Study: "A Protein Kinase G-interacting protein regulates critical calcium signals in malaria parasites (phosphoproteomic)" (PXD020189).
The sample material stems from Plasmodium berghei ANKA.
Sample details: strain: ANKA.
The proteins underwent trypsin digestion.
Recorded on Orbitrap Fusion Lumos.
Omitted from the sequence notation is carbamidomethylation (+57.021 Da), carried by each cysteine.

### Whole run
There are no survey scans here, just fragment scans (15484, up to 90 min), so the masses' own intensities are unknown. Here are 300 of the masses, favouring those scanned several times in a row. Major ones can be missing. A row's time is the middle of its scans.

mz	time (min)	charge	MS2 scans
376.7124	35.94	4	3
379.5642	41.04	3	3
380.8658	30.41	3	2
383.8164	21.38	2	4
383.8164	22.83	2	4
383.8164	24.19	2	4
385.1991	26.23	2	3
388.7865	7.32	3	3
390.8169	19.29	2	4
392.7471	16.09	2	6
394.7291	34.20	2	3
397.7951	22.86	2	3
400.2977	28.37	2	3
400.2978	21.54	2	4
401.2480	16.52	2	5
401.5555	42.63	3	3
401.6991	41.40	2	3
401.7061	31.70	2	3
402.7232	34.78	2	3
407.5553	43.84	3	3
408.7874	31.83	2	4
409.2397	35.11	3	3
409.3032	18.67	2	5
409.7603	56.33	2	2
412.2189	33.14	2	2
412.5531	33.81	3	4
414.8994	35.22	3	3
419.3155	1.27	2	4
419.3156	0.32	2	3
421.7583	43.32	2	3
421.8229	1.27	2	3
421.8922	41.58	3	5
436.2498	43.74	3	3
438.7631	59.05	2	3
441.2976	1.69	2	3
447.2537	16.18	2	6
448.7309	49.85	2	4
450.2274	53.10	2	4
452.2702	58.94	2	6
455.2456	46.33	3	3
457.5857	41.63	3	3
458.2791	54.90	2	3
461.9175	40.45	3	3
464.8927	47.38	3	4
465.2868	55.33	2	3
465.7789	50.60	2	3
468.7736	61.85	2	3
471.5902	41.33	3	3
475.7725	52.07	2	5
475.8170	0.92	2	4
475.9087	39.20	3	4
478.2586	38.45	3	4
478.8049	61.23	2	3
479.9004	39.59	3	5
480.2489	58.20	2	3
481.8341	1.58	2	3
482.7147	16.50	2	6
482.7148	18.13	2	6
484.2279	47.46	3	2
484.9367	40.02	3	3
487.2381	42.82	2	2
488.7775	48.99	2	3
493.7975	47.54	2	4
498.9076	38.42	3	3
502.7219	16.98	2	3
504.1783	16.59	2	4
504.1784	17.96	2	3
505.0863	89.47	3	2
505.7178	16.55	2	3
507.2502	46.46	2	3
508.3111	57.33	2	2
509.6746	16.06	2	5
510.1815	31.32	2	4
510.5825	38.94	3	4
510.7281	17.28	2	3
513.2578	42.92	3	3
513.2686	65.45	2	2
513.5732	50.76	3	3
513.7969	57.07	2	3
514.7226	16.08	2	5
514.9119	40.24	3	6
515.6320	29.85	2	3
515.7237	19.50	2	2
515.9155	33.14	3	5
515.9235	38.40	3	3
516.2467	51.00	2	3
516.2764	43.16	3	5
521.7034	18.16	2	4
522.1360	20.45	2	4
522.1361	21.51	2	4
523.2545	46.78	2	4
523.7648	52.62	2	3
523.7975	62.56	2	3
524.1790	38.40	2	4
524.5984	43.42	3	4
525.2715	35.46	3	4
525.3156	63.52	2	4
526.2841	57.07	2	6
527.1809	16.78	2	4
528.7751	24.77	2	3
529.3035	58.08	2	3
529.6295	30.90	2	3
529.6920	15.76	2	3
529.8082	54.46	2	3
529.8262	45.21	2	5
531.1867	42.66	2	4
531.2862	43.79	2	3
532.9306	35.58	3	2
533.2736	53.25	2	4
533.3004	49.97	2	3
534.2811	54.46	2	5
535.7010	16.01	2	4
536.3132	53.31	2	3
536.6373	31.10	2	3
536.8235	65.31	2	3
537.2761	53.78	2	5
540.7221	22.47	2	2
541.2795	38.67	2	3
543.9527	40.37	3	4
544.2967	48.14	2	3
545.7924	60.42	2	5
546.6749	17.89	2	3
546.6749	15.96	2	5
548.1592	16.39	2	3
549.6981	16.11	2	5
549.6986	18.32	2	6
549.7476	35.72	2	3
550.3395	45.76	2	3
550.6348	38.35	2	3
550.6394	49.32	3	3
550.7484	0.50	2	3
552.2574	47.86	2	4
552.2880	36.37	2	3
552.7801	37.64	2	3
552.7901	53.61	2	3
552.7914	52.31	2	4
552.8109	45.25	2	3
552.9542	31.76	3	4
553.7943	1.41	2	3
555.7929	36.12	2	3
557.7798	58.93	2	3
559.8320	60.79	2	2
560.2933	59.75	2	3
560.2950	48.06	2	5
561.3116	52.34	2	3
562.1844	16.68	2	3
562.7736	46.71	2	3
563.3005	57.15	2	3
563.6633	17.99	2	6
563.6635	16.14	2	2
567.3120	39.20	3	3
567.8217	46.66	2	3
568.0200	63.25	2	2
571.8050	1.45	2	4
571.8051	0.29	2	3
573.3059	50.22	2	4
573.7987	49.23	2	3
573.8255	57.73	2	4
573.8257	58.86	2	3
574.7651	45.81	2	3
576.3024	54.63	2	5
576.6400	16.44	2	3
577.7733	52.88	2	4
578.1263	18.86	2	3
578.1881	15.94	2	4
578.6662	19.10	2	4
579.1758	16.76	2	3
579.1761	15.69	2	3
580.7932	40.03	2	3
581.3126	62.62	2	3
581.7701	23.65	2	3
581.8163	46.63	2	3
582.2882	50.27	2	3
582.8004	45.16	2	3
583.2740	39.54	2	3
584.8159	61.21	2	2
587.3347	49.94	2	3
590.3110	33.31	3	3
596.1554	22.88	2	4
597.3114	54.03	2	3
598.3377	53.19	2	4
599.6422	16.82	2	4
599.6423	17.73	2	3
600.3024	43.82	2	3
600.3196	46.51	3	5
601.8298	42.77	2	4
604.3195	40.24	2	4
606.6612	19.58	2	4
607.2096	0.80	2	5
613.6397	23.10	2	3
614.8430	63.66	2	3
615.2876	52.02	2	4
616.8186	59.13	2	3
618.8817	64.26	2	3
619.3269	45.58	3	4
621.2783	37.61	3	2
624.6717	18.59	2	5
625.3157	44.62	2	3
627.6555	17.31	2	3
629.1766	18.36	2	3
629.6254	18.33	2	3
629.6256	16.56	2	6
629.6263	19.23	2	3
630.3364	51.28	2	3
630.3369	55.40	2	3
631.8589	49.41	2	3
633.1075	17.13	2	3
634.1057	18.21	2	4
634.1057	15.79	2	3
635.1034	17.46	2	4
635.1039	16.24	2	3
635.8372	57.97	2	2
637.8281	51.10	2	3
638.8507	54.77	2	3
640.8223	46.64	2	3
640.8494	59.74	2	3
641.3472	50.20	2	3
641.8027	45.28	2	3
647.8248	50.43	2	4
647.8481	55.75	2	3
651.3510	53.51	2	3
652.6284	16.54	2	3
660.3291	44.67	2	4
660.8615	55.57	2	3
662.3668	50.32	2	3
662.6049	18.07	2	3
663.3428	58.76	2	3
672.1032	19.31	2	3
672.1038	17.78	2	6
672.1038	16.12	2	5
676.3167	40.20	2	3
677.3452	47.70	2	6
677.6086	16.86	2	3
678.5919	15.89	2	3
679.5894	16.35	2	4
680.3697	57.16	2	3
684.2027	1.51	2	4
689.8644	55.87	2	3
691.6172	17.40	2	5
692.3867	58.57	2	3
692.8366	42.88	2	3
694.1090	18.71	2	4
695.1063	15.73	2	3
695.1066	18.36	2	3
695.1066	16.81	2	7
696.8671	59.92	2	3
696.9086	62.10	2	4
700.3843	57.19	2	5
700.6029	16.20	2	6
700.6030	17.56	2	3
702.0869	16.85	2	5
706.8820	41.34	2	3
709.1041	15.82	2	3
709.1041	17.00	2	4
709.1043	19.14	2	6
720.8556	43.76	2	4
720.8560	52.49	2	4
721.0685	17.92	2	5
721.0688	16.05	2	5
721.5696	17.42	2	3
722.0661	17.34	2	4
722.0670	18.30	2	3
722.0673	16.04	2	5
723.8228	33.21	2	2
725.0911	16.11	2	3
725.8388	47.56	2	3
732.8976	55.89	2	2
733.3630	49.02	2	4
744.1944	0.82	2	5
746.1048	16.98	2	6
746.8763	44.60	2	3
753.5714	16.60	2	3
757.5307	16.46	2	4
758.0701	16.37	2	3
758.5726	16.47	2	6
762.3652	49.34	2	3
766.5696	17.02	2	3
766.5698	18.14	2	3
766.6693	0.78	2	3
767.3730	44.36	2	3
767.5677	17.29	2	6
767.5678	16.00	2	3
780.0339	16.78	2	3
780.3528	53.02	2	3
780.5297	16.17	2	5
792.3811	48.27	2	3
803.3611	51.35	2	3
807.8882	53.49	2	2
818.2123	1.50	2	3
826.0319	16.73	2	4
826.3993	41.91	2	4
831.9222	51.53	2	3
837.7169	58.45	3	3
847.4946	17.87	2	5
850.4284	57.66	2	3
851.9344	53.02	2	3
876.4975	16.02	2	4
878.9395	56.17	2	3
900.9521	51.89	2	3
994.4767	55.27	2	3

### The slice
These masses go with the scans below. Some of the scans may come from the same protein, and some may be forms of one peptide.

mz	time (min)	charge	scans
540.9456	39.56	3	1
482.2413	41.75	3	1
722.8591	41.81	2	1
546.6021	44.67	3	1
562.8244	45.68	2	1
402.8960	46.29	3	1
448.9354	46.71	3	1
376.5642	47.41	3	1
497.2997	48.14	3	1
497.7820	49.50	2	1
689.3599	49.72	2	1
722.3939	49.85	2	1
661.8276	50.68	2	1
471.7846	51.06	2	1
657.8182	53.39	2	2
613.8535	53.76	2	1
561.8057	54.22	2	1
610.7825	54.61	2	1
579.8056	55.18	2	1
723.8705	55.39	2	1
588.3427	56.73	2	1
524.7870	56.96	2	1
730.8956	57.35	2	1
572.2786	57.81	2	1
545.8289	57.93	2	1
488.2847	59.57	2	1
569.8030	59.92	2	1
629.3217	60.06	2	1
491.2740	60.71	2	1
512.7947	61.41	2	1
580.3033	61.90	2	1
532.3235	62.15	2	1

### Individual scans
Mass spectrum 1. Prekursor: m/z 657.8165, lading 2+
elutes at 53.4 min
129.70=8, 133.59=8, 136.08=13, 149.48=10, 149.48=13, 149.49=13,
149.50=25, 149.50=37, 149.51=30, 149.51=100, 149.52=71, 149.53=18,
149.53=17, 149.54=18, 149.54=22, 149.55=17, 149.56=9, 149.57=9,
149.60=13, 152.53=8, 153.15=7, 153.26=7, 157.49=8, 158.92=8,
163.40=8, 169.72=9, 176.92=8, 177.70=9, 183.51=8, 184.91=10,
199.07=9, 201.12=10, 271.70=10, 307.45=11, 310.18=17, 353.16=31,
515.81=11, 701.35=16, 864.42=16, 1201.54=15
Ion assignments: Y immonium 136.08; b2 201.12; y2 310.18; y5 701.35; y6 864.42; y9 1201.54
Best hit: ISSYYYIDYK - fairly high, 90%
Protein: Pre-mRNA-splicing helicase BRR2, putative (PBANKA_0522900, A0A509AGZ0)

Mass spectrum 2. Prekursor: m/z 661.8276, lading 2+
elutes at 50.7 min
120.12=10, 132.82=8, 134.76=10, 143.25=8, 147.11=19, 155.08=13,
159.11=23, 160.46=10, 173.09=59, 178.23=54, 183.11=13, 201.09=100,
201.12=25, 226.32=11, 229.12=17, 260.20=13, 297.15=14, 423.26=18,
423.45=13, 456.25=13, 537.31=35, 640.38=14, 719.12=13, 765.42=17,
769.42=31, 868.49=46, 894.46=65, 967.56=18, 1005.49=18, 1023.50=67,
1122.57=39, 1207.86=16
Ion assignments: y1 147.11; a2 173.09; b2 201.09; y2 260.20; y3 423.26; y4 537.31; y6 765.42; y7 894.46; y8-H2O 1005.49; y8 1023.50; y9 1122.57
Best hit: AEVEEDINYLK - high, 99%
Protein: DNA mismatch repair protein MSH2 (PBANKA_0804300, A0A509AGH6)
Probable co-eluting peptide: LDQVVESPAIPR/2 at m/z 662.37, with b2 229.12; b4 456.25; y6 640.38; y7 769.42; y8 868.49; y9 967.56

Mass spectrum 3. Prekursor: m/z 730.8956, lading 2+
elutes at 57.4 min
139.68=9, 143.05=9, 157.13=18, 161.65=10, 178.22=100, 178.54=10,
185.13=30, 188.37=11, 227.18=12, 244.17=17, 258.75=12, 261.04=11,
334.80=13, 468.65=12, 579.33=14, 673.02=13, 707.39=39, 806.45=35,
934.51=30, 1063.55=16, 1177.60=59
Ion assignments: a2 157.13; b2 185.13; y5 579.33; y6 707.39; y7 806.45; y8 934.51; y9 1063.55; y10 1177.60
Best hit: ALVNEQVQSFGLR - high, 99%
Protein: Pre-mRNA-splicing helicase BRR2, putative (PBANKA_0522900, A0A509AGZ0)

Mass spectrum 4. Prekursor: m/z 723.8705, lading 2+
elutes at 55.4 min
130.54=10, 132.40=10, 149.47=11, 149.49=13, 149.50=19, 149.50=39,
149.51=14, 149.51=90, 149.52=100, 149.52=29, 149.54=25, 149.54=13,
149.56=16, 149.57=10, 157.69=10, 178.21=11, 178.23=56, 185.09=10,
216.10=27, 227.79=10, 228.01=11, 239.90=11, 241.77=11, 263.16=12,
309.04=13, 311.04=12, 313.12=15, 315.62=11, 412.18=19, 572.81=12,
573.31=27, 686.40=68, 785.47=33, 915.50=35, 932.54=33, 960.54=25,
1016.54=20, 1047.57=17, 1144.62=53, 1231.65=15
Ion assignments: b2 216.10; y10^2 572.81; y5 573.31; y6 686.40; y7 785.47; y8-NH3 915.50; y8 932.54; y9 1047.57; y10 1144.62; y11 1231.65
Best hit: TNSPDFVLGNNIR - high, 99%
Protein: DNA-directed RNA polymerase subunit beta (PBANKA_0913800, A0A509AJN6)

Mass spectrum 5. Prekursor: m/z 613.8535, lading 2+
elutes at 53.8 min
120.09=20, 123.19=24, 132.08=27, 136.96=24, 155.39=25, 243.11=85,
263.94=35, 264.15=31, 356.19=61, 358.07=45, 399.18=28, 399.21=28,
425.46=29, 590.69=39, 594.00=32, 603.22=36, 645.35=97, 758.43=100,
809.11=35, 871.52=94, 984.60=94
Ion assignments: b2 243.11; b3 356.19; y3 399.21; y5 645.35; y6 758.43; y7 871.52; y8 984.60
Best hit: NQILIFVHSR - high, 99%
Protein: Pre-mRNA-splicing helicase BRR2, putative (PBANKA_0522900, A0A509AGZ0)

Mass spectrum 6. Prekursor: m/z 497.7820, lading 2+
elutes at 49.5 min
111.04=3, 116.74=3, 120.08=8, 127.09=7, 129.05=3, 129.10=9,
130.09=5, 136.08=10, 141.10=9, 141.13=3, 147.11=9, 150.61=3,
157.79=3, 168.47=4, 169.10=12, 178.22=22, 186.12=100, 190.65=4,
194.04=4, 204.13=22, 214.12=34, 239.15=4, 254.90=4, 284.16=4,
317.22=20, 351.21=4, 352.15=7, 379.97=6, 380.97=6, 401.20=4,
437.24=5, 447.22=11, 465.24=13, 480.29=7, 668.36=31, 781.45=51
Ion assignments: y1-H2O 129.10; y1-NH3 130.09; Y immonium 136.08; y1 147.11; a2 186.12; y2 204.13; b2 214.12; y3 317.22; internal STY 352.15; internal ISTY 465.24; y4 480.29; y6 668.36; y7 781.45
Best hit: NVISTYIGK - high, 99%
Protein: Pre-mRNA-splicing helicase BRR2, putative (PBANKA_0522900, A0A509AGZ0)

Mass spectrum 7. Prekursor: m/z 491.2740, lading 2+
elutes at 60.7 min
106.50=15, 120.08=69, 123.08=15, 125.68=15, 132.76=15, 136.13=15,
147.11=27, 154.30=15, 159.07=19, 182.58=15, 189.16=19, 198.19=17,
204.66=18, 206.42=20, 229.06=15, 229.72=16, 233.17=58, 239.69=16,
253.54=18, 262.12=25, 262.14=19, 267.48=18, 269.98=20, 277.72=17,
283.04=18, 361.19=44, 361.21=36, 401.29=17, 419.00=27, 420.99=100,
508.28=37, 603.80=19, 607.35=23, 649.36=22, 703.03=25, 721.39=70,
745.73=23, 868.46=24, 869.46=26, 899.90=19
Ion assignments: F immonium 120.08; y1 147.11; a2 233.17; y2 262.14; internal FNV 361.19; y3 361.21; y4 508.28; y5 607.35; y6 721.39; y7 868.46; y7 M+1 869.46
Best hit: IFNVFVDK - fairly high, 90%; or FINVFVDK - very low, 10%
More than one sequence is compatible with the scan.
Protein: Uncharacterized protein (PBANKA_0108200, A0A509ADW1)

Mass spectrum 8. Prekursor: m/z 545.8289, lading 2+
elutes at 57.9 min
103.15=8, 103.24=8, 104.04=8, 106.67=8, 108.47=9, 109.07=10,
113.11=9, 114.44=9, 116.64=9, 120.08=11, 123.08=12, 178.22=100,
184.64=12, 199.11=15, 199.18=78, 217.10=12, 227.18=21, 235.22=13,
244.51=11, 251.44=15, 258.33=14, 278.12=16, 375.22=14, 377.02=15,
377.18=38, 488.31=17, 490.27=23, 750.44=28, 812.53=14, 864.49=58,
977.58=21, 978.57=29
Ion assignments: a2 199.18; b2 227.18; y3 375.22; internal NYV 377.18; y4 488.31; internal LNYV 490.27; y6 750.44; y7 864.49; y8 977.58
Best hit: ILNYVIIDK - high, 99%
Protein: Protein transport protein SEC7, putative (PBANKA_1306800, A0A509ARA7)

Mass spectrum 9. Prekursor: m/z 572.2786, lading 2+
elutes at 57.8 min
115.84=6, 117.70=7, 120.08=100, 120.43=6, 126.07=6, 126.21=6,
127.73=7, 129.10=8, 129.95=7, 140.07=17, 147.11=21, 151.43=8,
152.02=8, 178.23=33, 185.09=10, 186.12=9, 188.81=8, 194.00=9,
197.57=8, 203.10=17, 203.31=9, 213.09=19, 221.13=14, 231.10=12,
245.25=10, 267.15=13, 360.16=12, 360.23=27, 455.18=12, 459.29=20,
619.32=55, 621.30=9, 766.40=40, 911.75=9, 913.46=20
Ion assignments: F immonium 120.08; y1-H2O 129.10; y1 147.11; a2 203.10; b2-H2O 213.09; b2 231.10; b3-H2O 360.16; y3 360.23; internal FFC 455.18; y4 459.29; y5 619.32; y6 766.40; y7 913.46
Best hit: ETFFCVNVK - high, 99%
Protein: Pre-mRNA-splicing helicase BRR2, putative (PBANKA_0522900, A0A509AGZ0)

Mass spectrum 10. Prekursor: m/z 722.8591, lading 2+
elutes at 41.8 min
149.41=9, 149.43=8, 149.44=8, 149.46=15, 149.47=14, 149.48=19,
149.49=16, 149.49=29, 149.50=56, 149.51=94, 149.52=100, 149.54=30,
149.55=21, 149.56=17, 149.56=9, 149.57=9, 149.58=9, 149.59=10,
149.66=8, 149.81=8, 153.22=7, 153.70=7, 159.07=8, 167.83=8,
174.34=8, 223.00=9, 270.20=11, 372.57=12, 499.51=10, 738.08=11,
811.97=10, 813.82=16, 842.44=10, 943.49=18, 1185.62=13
Ion assignments: y8 842.44; y9 943.49; y11 1185.62
Best hit: VCELTGDVHLSSK - fairly high, 90%
Protein: Pre-mRNA-splicing helicase BRR2, putative (PBANKA_0522900, A0A509AGZ0)

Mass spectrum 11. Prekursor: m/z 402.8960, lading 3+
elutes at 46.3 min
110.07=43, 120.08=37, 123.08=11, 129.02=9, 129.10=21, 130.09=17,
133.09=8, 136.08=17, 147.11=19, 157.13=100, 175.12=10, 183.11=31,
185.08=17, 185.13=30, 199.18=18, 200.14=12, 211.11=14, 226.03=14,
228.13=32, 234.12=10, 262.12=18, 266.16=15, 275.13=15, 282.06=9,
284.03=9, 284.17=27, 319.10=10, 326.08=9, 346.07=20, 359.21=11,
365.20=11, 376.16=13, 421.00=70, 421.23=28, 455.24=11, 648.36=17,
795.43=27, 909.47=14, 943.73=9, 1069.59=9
Ion assignments: H immonium 110.07; F immonium 120.08; y1-H2O 129.10; y1-NH3 130.09; y1 147.11; a2 157.13; b2 185.13; internal LN-CO 200.14; internal LN 228.13; internal NF-CO 234.12; internal NF 262.12; y2-H2O 266.16; internal HH 275.13; y2 284.17; internal NLH 365.20; internal NFN 376.16; y3 421.23; y7^2 455.24; y5 648.36; y6 795.43; y7 909.47
Best hit: ALLNFNLHHK - high, 99%
Protein: Protein transport protein SEC7, putative (PBANKA_1306800, A0A509ARA7)

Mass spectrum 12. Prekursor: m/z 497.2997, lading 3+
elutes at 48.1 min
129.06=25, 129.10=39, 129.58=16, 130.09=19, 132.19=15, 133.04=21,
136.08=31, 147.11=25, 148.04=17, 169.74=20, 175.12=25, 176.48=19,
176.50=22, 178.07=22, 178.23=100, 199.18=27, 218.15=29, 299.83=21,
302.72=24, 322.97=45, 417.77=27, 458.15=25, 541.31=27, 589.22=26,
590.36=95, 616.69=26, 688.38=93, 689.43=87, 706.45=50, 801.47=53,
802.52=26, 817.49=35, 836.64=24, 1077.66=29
Ion assignments: y1 175.12; b5 541.31; y5 590.36; b6 688.38; y6 689.43; b7 801.47; y7 802.52
Best hit: KGNQLFIVSSLKR - fairly high, 90%
Protein: U3 small nucleolar RNA-associated protein 21, putative (PBANKA_1134000, A0A509ASZ2)

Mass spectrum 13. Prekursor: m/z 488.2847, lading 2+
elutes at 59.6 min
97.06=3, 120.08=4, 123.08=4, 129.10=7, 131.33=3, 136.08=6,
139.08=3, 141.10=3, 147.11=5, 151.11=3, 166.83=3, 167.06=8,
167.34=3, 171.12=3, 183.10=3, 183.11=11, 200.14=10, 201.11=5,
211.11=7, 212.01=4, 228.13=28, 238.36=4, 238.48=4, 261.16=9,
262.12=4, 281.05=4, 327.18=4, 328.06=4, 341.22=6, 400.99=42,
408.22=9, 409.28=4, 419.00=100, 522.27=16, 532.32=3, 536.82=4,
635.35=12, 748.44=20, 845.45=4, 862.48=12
Ion assignments: F immonium 120.08; y1-H2O 129.10; y1 147.11; a2 200.14; b2-NH3 211.11; b2 228.13; y2 261.16; b3 341.22; y3 408.22; y4 522.27; y5 635.35; y6 748.44; y7-NH3 845.45; y7 862.48
Best hit: INLLNFNK - high, 99%
Protein: U3 small nucleolar RNA-associated protein 21, putative (PBANKA_1134000, A0A509ASZ2)

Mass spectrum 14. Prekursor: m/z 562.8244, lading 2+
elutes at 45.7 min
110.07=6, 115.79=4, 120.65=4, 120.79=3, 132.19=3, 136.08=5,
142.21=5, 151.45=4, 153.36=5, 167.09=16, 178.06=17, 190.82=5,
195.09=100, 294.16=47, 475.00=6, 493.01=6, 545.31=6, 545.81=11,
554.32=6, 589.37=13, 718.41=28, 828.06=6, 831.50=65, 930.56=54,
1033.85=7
Ion assignments: H immonium 110.07; a2 167.09; b2 195.09; b3 294.16; y5 589.37; y6 718.41; y7 831.50; y8 930.56
Best hit: GHVLESIITR - fairly high, 90%
Protein: Pre-mRNA-splicing helicase BRR2, putative (PBANKA_0522900, A0A509AGZ0)

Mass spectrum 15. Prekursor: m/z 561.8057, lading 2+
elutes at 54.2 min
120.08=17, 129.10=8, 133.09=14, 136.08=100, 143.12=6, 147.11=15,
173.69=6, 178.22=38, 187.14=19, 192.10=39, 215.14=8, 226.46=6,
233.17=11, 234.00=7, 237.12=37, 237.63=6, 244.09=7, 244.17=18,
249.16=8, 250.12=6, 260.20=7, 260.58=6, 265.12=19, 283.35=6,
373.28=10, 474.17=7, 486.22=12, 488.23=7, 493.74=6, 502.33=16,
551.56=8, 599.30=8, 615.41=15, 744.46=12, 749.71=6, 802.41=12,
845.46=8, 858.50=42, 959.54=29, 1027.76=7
Ion assignments: y1-H2O 129.10; Y immonium 136.08; y1 147.11; a2 237.12; internal NE 244.09; y2 260.20; b2 265.12; y3 373.28; internal NEIE 486.22; y4 502.33; y5 615.41; y6 744.46; y7 858.50; y8 959.54
Best hit: YTNEIELLK - high, 99%
Protein: Pre-mRNA-splicing helicase BRR2, putative (PBANKA_0522900, A0A509AGZ0)

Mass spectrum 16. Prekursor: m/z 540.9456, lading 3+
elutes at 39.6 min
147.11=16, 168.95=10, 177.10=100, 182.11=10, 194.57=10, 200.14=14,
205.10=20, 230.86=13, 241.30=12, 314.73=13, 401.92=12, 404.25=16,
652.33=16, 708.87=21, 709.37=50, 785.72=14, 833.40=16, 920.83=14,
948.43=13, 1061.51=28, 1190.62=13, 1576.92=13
Ion assignments: y1 147.11; a2 177.10; b2 205.10; y3 404.25; y11^2 652.33; y12^2 708.87; y7 833.40; y8 948.43; y9 1061.51
Best hit: GFLNKLDENADEKK - high, 99%
Protein: DNA-directed RNA polymerase subunit beta (PBANKA_0913800, A0A509AJN6)

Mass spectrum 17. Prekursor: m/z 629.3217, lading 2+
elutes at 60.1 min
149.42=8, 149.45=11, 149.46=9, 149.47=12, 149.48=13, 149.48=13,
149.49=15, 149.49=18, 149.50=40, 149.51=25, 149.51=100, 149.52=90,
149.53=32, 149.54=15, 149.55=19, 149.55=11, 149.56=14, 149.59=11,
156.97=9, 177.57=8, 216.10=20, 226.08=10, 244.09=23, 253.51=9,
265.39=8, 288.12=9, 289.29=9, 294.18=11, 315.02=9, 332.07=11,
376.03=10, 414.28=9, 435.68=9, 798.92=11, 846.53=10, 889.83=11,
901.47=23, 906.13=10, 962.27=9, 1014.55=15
Ion assignments: a2 216.10; b2-H2O 226.08; b2 244.09; y2 294.18; y7 901.47; y8 1014.55
Best hit: NELTTYEIFK - medium, 65%
Protein: DNA-directed RNA polymerase subunit beta (PBANKA_0913800, A0A509AJN6), if the peptide is right

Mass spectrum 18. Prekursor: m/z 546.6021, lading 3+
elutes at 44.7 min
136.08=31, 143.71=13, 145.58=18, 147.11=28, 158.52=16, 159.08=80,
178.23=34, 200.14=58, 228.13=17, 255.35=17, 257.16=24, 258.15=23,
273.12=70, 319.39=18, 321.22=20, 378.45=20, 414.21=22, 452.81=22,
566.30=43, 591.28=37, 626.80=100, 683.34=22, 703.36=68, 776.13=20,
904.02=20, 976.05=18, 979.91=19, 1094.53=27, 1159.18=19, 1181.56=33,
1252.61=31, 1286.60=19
Ion assignments: Y immonium 136.08; y1 147.11; b2 159.08; internal NI-CO 200.14; internal NI 228.13; y2-H2O 257.16; y2-NH3 258.15; b3 273.12; internal YIH 414.21; y4 566.30; y9^2 591.28; y10^2 626.80; y11^2 683.34; y5 703.36; y8 1094.53; y9 1181.56; y10 1252.61
Best hit: TGNIASDYIHYQQK - high, 99%
Protein: DNA-directed RNA polymerase subunit beta (PBANKA_0913800, A0A509AJN6)

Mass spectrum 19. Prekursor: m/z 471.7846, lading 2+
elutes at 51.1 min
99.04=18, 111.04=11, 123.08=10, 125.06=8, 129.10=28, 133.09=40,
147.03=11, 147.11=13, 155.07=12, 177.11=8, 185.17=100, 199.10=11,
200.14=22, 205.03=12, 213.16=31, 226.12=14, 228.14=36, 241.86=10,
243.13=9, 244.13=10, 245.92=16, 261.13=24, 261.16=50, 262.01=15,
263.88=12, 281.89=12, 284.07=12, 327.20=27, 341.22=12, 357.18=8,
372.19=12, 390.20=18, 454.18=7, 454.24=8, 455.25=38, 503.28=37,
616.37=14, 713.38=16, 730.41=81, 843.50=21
Ion assignments: y1-H2O 129.10; y1 147.11; a2 185.17; internal LN-CO 200.14; b2 213.16; internal LN 228.14; internal LE 243.13; y2-NH3 244.13; y2 261.16; b3 327.20; internal LNI 341.22; internal LEN 357.18; y3-H2O 372.19; y3 390.20; y4 503.28; y5 616.37; y6-NH3 713.38; y6 730.41; y7 843.50
Best hit: VLNILENK - high, 99%
Protein: DNA-directed RNA polymerase subunit beta (PBANKA_0913800, A0A509AJN6)

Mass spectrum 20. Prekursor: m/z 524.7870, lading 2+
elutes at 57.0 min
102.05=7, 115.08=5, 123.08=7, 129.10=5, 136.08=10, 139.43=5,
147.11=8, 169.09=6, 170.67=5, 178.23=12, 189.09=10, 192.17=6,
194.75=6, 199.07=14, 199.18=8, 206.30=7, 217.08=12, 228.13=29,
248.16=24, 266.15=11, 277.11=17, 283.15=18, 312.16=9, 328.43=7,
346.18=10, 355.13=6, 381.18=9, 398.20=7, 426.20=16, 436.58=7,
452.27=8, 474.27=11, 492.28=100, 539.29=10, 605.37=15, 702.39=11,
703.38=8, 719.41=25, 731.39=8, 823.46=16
Ion assignments: a1 102.05; y1-H2O 129.10; y1 147.11; a2 189.09; b2-H2O 199.07; b2 217.08; internal IN 228.13; y2 248.16; b3-H2O 312.16; internal PFT 346.18; b4-H2O 426.20; y4-H2O 474.27; y4 492.28; b5-H2O 539.29; y5 605.37; y6-NH3 702.39; y6 719.41
Best hit: ESINIPFTK - high, 99%
Protein: Pre-mRNA-splicing helicase BRR2, putative (PBANKA_0522900, A0A509AGZ0)

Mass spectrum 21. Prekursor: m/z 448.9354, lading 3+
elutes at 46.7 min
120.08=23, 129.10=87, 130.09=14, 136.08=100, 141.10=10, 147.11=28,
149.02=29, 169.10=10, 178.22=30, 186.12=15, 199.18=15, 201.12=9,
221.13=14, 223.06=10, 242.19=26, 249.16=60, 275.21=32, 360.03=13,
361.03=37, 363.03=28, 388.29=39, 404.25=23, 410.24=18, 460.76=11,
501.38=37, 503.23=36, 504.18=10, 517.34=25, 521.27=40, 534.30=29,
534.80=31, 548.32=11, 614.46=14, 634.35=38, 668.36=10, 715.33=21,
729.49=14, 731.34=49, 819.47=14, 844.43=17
Ion assignments: y1-H2O 129.10; y1-NH3 130.09; y1 147.11; y2 275.21; y3 388.29; y4 501.38; b4 503.23; internal CDLD 504.18; y5 614.46; y6 729.49; b6 731.34; b7 844.43
Best hit: KVCDLDLIIKK - high, 99%
Protein: DNA mismatch repair protein MSH2 (PBANKA_0804300, A0A509AGH6)

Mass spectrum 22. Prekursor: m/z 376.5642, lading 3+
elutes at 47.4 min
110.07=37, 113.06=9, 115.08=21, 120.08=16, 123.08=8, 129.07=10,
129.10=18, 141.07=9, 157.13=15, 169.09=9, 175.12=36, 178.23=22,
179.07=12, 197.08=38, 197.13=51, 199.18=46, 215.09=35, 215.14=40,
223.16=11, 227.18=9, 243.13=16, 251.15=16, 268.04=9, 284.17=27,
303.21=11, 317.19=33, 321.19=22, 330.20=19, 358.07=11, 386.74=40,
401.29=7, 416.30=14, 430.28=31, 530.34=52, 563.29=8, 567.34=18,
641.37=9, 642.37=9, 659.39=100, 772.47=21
Ion assignments: y1 175.12; internal LL-CO 199.18; a2 215.14; internal LL 227.18; b2 243.13; y2 303.21; y5-H2O^2 321.19; y5^2 330.20; y6^2 386.74; y3 416.30; y4 530.34; y5-H2O 641.37; y5 659.39; y6 772.47
Best hit: ELLIENIKR - high, 99%
Protein: Protein transport protein SEC7, putative (PBANKA_1306800, A0A509ARA7)

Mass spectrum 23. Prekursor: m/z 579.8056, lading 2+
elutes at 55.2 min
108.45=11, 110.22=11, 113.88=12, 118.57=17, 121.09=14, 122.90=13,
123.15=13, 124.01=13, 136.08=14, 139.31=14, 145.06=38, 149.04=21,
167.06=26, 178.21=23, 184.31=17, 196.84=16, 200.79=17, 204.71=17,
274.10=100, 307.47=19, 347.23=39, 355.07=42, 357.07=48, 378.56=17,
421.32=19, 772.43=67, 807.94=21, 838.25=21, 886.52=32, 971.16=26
Ion assignments: Y immonium 136.08; b2 145.06; b3 274.10; y3 347.23; y6 772.43
Best hit: SGEIYYVLSK - fairly high, 90%
Protein: Uncharacterized protein (PBANKA_1017800, A0A509AR42)

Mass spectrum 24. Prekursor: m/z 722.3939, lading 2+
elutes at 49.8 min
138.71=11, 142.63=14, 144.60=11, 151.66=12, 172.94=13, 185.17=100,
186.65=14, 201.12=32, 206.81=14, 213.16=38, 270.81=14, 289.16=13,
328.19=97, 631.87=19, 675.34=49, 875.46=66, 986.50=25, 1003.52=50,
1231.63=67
Ion assignments: a2 185.17; internal SI 201.12; b2 213.16; b3 328.19; y6 675.34; y8 875.46; y9-NH3 986.50; y9 1003.52; y11 1231.63
Best hit: VIDIQSINSNNVK - fairly high, 90%
Protein: Protein transport protein SEC7, putative (PBANKA_1306800, A0A509ARA7)

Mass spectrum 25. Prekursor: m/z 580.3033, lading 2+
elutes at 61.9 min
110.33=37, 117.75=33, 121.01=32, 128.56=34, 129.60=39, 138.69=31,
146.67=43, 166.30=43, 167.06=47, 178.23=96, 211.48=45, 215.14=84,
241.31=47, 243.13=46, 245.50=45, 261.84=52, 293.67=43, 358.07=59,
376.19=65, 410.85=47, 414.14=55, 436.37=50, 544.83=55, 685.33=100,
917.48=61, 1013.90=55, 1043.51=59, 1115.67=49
Ion assignments: no ion series assigned
Best hit: no peptide assigned

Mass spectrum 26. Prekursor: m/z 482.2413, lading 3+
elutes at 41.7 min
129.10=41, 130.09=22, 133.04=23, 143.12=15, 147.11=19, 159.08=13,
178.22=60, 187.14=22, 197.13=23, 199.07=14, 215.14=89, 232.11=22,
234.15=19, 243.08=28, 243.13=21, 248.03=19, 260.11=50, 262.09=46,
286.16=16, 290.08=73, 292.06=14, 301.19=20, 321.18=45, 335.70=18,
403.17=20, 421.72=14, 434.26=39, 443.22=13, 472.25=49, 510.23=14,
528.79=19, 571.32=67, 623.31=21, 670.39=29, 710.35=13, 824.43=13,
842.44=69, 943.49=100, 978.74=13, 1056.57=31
Ion assignments: y1-H2O 129.10; y1-NH3 130.09; C(cam) immonium 133.04; y1 147.11; internal TG 159.08; internal LT-CO 187.14; internal LT-H2O 197.13; internal LT 215.14; a2 232.11; y2 234.15; internal EL 243.13; b2 260.11; internal CE-CO 262.09; y5^2 286.16; internal CE 290.08; y3 321.18; y6^2 335.70; internal CEL 403.17; y8^2 421.72; y4 434.26; y9^2 472.25; y10^2 528.79; y5 571.32; y6 670.39; y8-H2O 824.43; y8 842.44; y9 943.49; y10 1056.57
Best hit: VCELTGDVHLSSK - high, 99%
Protein: Pre-mRNA-splicing helicase BRR2, putative (PBANKA_0522900, A0A509AGZ0)

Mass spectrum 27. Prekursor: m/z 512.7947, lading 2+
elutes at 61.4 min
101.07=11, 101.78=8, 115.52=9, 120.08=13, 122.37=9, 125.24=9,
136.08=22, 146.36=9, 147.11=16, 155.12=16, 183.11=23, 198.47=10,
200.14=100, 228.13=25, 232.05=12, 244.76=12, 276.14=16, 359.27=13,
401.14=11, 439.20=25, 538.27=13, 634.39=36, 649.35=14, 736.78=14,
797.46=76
Ion assignments: Q immonium 101.07; F immonium 120.08; Y immonium 136.08; y1 147.11; a2 200.14; b2 228.13; internal FQ 276.14; y3 359.27; internal YFQ 439.20; b4 538.27; y5 634.39; y6 797.46
Best hit: NLYFQVLK - high, 98%
Protein: Double C2-like domain-containing protein, putative (PBANKA_1457200, A0A509ASV2)

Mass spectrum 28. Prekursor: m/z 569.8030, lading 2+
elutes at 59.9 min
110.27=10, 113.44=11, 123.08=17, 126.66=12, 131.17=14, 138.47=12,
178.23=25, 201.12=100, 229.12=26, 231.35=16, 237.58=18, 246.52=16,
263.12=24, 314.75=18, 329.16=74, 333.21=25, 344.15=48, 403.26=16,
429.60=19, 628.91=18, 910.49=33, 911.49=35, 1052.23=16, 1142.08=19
Ion assignments: a2 201.12; b2 229.12; y3 333.21; b3 344.15; y8 910.49; y8 M+1 911.49
Best hit: DLDVSYLSVK - low, 40%
Protein: Double C2-like domain-containing protein, putative (PBANKA_1457200, A0A509ASV2), if the peptide is right

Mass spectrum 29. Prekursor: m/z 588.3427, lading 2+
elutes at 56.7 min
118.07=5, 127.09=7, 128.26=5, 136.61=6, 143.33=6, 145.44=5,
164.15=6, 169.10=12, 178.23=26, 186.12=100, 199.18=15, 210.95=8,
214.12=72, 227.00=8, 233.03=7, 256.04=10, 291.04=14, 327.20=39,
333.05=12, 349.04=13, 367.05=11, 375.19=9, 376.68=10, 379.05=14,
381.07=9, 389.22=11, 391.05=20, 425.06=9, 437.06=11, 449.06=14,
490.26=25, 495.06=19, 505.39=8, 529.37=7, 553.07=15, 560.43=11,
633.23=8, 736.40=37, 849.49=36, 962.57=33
Ion assignments: a2 186.12; b2 214.12; b3 327.20; y3 389.22; y4 490.26; y6 736.40; y7 849.49; y8 962.57
Best hit: NVIIFVTNQK - high, 99%
Protein: Pre-mRNA-splicing helicase BRR2, putative (PBANKA_0522900, A0A509AGZ0)

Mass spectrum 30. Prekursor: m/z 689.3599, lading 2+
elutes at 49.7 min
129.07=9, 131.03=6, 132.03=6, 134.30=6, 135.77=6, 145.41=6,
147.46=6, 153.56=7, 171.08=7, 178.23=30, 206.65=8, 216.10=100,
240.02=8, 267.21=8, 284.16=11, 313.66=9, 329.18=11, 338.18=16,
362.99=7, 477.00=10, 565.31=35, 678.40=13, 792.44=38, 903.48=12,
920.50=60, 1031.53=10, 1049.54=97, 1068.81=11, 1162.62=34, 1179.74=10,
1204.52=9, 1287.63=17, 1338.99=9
Ion assignments: b2 216.10; b3 329.18; y2 338.18; y4 565.31; y5 678.40; y6 792.44; y7-NH3 903.48; y7 920.50; y8-H2O 1031.53; y8 1049.54; y9 1162.62
Best hit: TNIEQNINIYR - high, 99%
Protein: Double C2-like domain-containing protein, putative (PBANKA_1457200, A0A509ASV2)

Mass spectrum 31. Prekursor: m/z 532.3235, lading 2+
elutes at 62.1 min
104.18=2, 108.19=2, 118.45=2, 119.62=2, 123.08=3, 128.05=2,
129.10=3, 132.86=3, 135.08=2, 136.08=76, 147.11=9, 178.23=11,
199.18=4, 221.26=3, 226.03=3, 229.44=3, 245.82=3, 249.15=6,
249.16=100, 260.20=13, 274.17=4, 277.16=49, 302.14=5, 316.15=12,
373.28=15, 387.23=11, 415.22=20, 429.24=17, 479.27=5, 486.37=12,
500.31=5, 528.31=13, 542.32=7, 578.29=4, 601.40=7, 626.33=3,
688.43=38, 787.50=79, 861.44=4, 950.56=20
Ion assignments: y1-H2O 129.10; Y immonium 136.08; y1 147.11; a2 249.16; y2 260.20; b2 277.16; internal VSD 302.14; internal SDI 316.15; y3 373.28; internal VSDI 415.22; internal SDII 429.24; y4 486.37; b5 578.29; y5 601.40; y6 688.43; y7 787.50; y8 950.56
Best hit: LYVSDIIIK - high, 99%
Protein: DNA-directed RNA polymerase subunit beta (PBANKA_0913800, A0A509AJN6)

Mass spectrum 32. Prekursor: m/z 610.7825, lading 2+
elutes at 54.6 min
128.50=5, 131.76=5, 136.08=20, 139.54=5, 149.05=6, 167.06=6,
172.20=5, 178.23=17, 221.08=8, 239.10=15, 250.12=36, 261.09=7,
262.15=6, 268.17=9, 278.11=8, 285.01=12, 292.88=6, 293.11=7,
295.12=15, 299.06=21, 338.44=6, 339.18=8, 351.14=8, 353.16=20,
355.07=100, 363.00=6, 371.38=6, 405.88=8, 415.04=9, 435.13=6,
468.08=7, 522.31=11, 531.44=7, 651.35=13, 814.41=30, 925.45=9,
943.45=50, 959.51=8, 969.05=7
Ion assignments: Y immonium 136.08; a2 250.12; b2-NH3 261.09; y2 262.15; b2 278.11; y4 522.31; y5 651.35; y6 814.41; y7-H2O 925.45; y7 943.45
Best hit: NYEYEFLSR - high, 99%
Protein: DNA-directed RNA polymerase subunit beta (PBANKA_0913800, A0A509AJN6)

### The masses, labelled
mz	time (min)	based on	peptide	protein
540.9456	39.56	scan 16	GFLNKLDENADEKK	DNA-directed RNA polymerase subunit beta (A0A509AJN6)
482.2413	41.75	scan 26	VCELTGDVHLSSK	Pre-mRNA-splicing helicase BRR2, putative (A0A509AGZ0)
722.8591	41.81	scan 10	VCELTGDVHLSSK	Pre-mRNA-splicing helicase BRR2, putative (A0A509AGZ0)
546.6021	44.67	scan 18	TGNIASDYIHYQQK	DNA-directed RNA polymerase subunit beta (A0A509AJN6)
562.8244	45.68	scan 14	GHVLESIITR	Pre-mRNA-splicing helicase BRR2, putative (A0A509AGZ0)
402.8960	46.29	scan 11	ALLNFNLHHK	Protein transport protein SEC7, putative (A0A509ARA7)
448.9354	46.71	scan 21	KVCDLDLIIKK	DNA mismatch repair protein MSH2 (A0A509AGH6)
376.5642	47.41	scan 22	ELLIENIKR	Protein transport protein SEC7, putative (A0A509ARA7)
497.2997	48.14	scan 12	KGNQLFIVSSLKR	U3 small nucleolar RNA-associated protein 21, putative (A0A509ASZ2)
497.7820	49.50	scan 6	NVISTYIGK	Pre-mRNA-splicing helicase BRR2, putative (A0A509AGZ0)
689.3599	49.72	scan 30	TNIEQNINIYR	Double C2-like domain-containing protein, putative (A0A509ASV2)
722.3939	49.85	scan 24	VIDIQSINSNNVK	Protein transport protein SEC7, putative (A0A509ARA7)
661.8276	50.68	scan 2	AEVEEDINYLK	DNA mismatch repair protein MSH2 (A0A509AGH6)
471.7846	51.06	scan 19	VLNILENK	DNA-directed RNA polymerase subunit beta (A0A509AJN6)
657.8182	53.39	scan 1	ISSYYYIDYK	Pre-mRNA-splicing helicase BRR2, putative (A0A509AGZ0)
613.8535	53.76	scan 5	NQILIFVHSR	Pre-mRNA-splicing helicase BRR2, putative (A0A509AGZ0)
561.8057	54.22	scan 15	YTNEIELLK	Pre-mRNA-splicing helicase BRR2, putative (A0A509AGZ0)
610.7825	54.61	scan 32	NYEYEFLSR	DNA-directed RNA polymerase subunit beta (A0A509AJN6)
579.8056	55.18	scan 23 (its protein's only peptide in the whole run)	SGEIYYVLSK	Uncharacterized protein (A0A509AR42) (rests on one peptide)
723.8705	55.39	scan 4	TNSPDFVLGNNIR	DNA-directed RNA polymerase subunit beta (A0A509AJN6)
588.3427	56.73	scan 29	NVIIFVTNQK	Pre-mRNA-splicing helicase BRR2, putative (A0A509AGZ0)
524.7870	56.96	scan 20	ESINIPFTK	Pre-mRNA-splicing helicase BRR2, putative (A0A509AGZ0)
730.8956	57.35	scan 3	ALVNEQVQSFGLR	Pre-mRNA-splicing helicase BRR2, putative (A0A509AGZ0)
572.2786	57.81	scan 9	ETFFCVNVK	Pre-mRNA-splicing helicase BRR2, putative (A0A509AGZ0)
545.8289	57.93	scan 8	ILNYVIIDK	Protein transport protein SEC7, putative (A0A509ARA7)
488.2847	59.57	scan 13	INLLNFNK	U3 small nucleolar RNA-associated protein 21, putative (A0A509ASZ2)
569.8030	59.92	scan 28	DLDVSYLSVK (only a guess)	Double C2-like domain-containing protein, putative (A0A509ASV2), if the peptide is right
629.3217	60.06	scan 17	NELTTYEIFK (uncertain)	DNA-directed RNA polymerase subunit beta (A0A509AJN6), if the peptide is right
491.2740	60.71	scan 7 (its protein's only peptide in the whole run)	IFNVFVDK	Uncharacterized protein (A0A509ADW1) (rests on one peptide)
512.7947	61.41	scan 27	NLYFQVLK	Double C2-like domain-containing protein, putative (A0A509ASV2)
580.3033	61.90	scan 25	unknown	-
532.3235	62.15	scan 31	LYVSDIIIK	DNA-directed RNA polymerase subunit beta (A0A509AJN6)

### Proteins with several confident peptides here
- Scans 1, 3, 5, 6, 9, 10, 14, 15, 20, 26 and 29: 10 peptides of Pre-mRNA-splicing helicase BRR2, putative (PBANKA_0522900, A0A509AGZ0). These scans cover residues 610-618, 686-698, 706-718, 765-774, 868-877, 1127-1145, 1157-1165, 1199-1207 and 1828-1837 of its 2453 residues.
- Scans 2 and 21: 2 peptides of DNA mismatch repair protein MSH2 (PBANKA_0804300, A0A509AGH6). These scans cover residues 257-267 and 402-412 of its 853 residues.
- Scans 4, 16, 18, 19, 31 and 32: 6 peptides of DNA-directed RNA polymerase subunit beta (PBANKA_0913800, A0A509AJN6). These scans cover residues 138-146, 280-288, 579-592, 871-878, 1061-1073 and 1251-1264 of its 1474 residues. Scan 17 may belong here too.
- Scans 8, 11, 22 and 24: 4 peptides of Protein transport protein SEC7, putative (PBANKA_1306800, A0A509ARA7). These scans cover residues 866-874, 1922-1934, 2061-2069 and 2584-2593 of its 2996 residues.
- Scans 12 and 13: 2 peptides of U3 small nucleolar RNA-associated protein 21, putative (PBANKA_1134000, A0A509ASZ2). These scans cover residues 139-151 and 484-491 of its 1249 residues.
- Scans 27 and 30: 2 peptides of Double C2-like domain-containing protein, putative (PBANKA_1457200, A0A509ASV2). These scans cover residues 741-748 and 1034-1044 of its 1740 residues. Scan 28 may belong here too.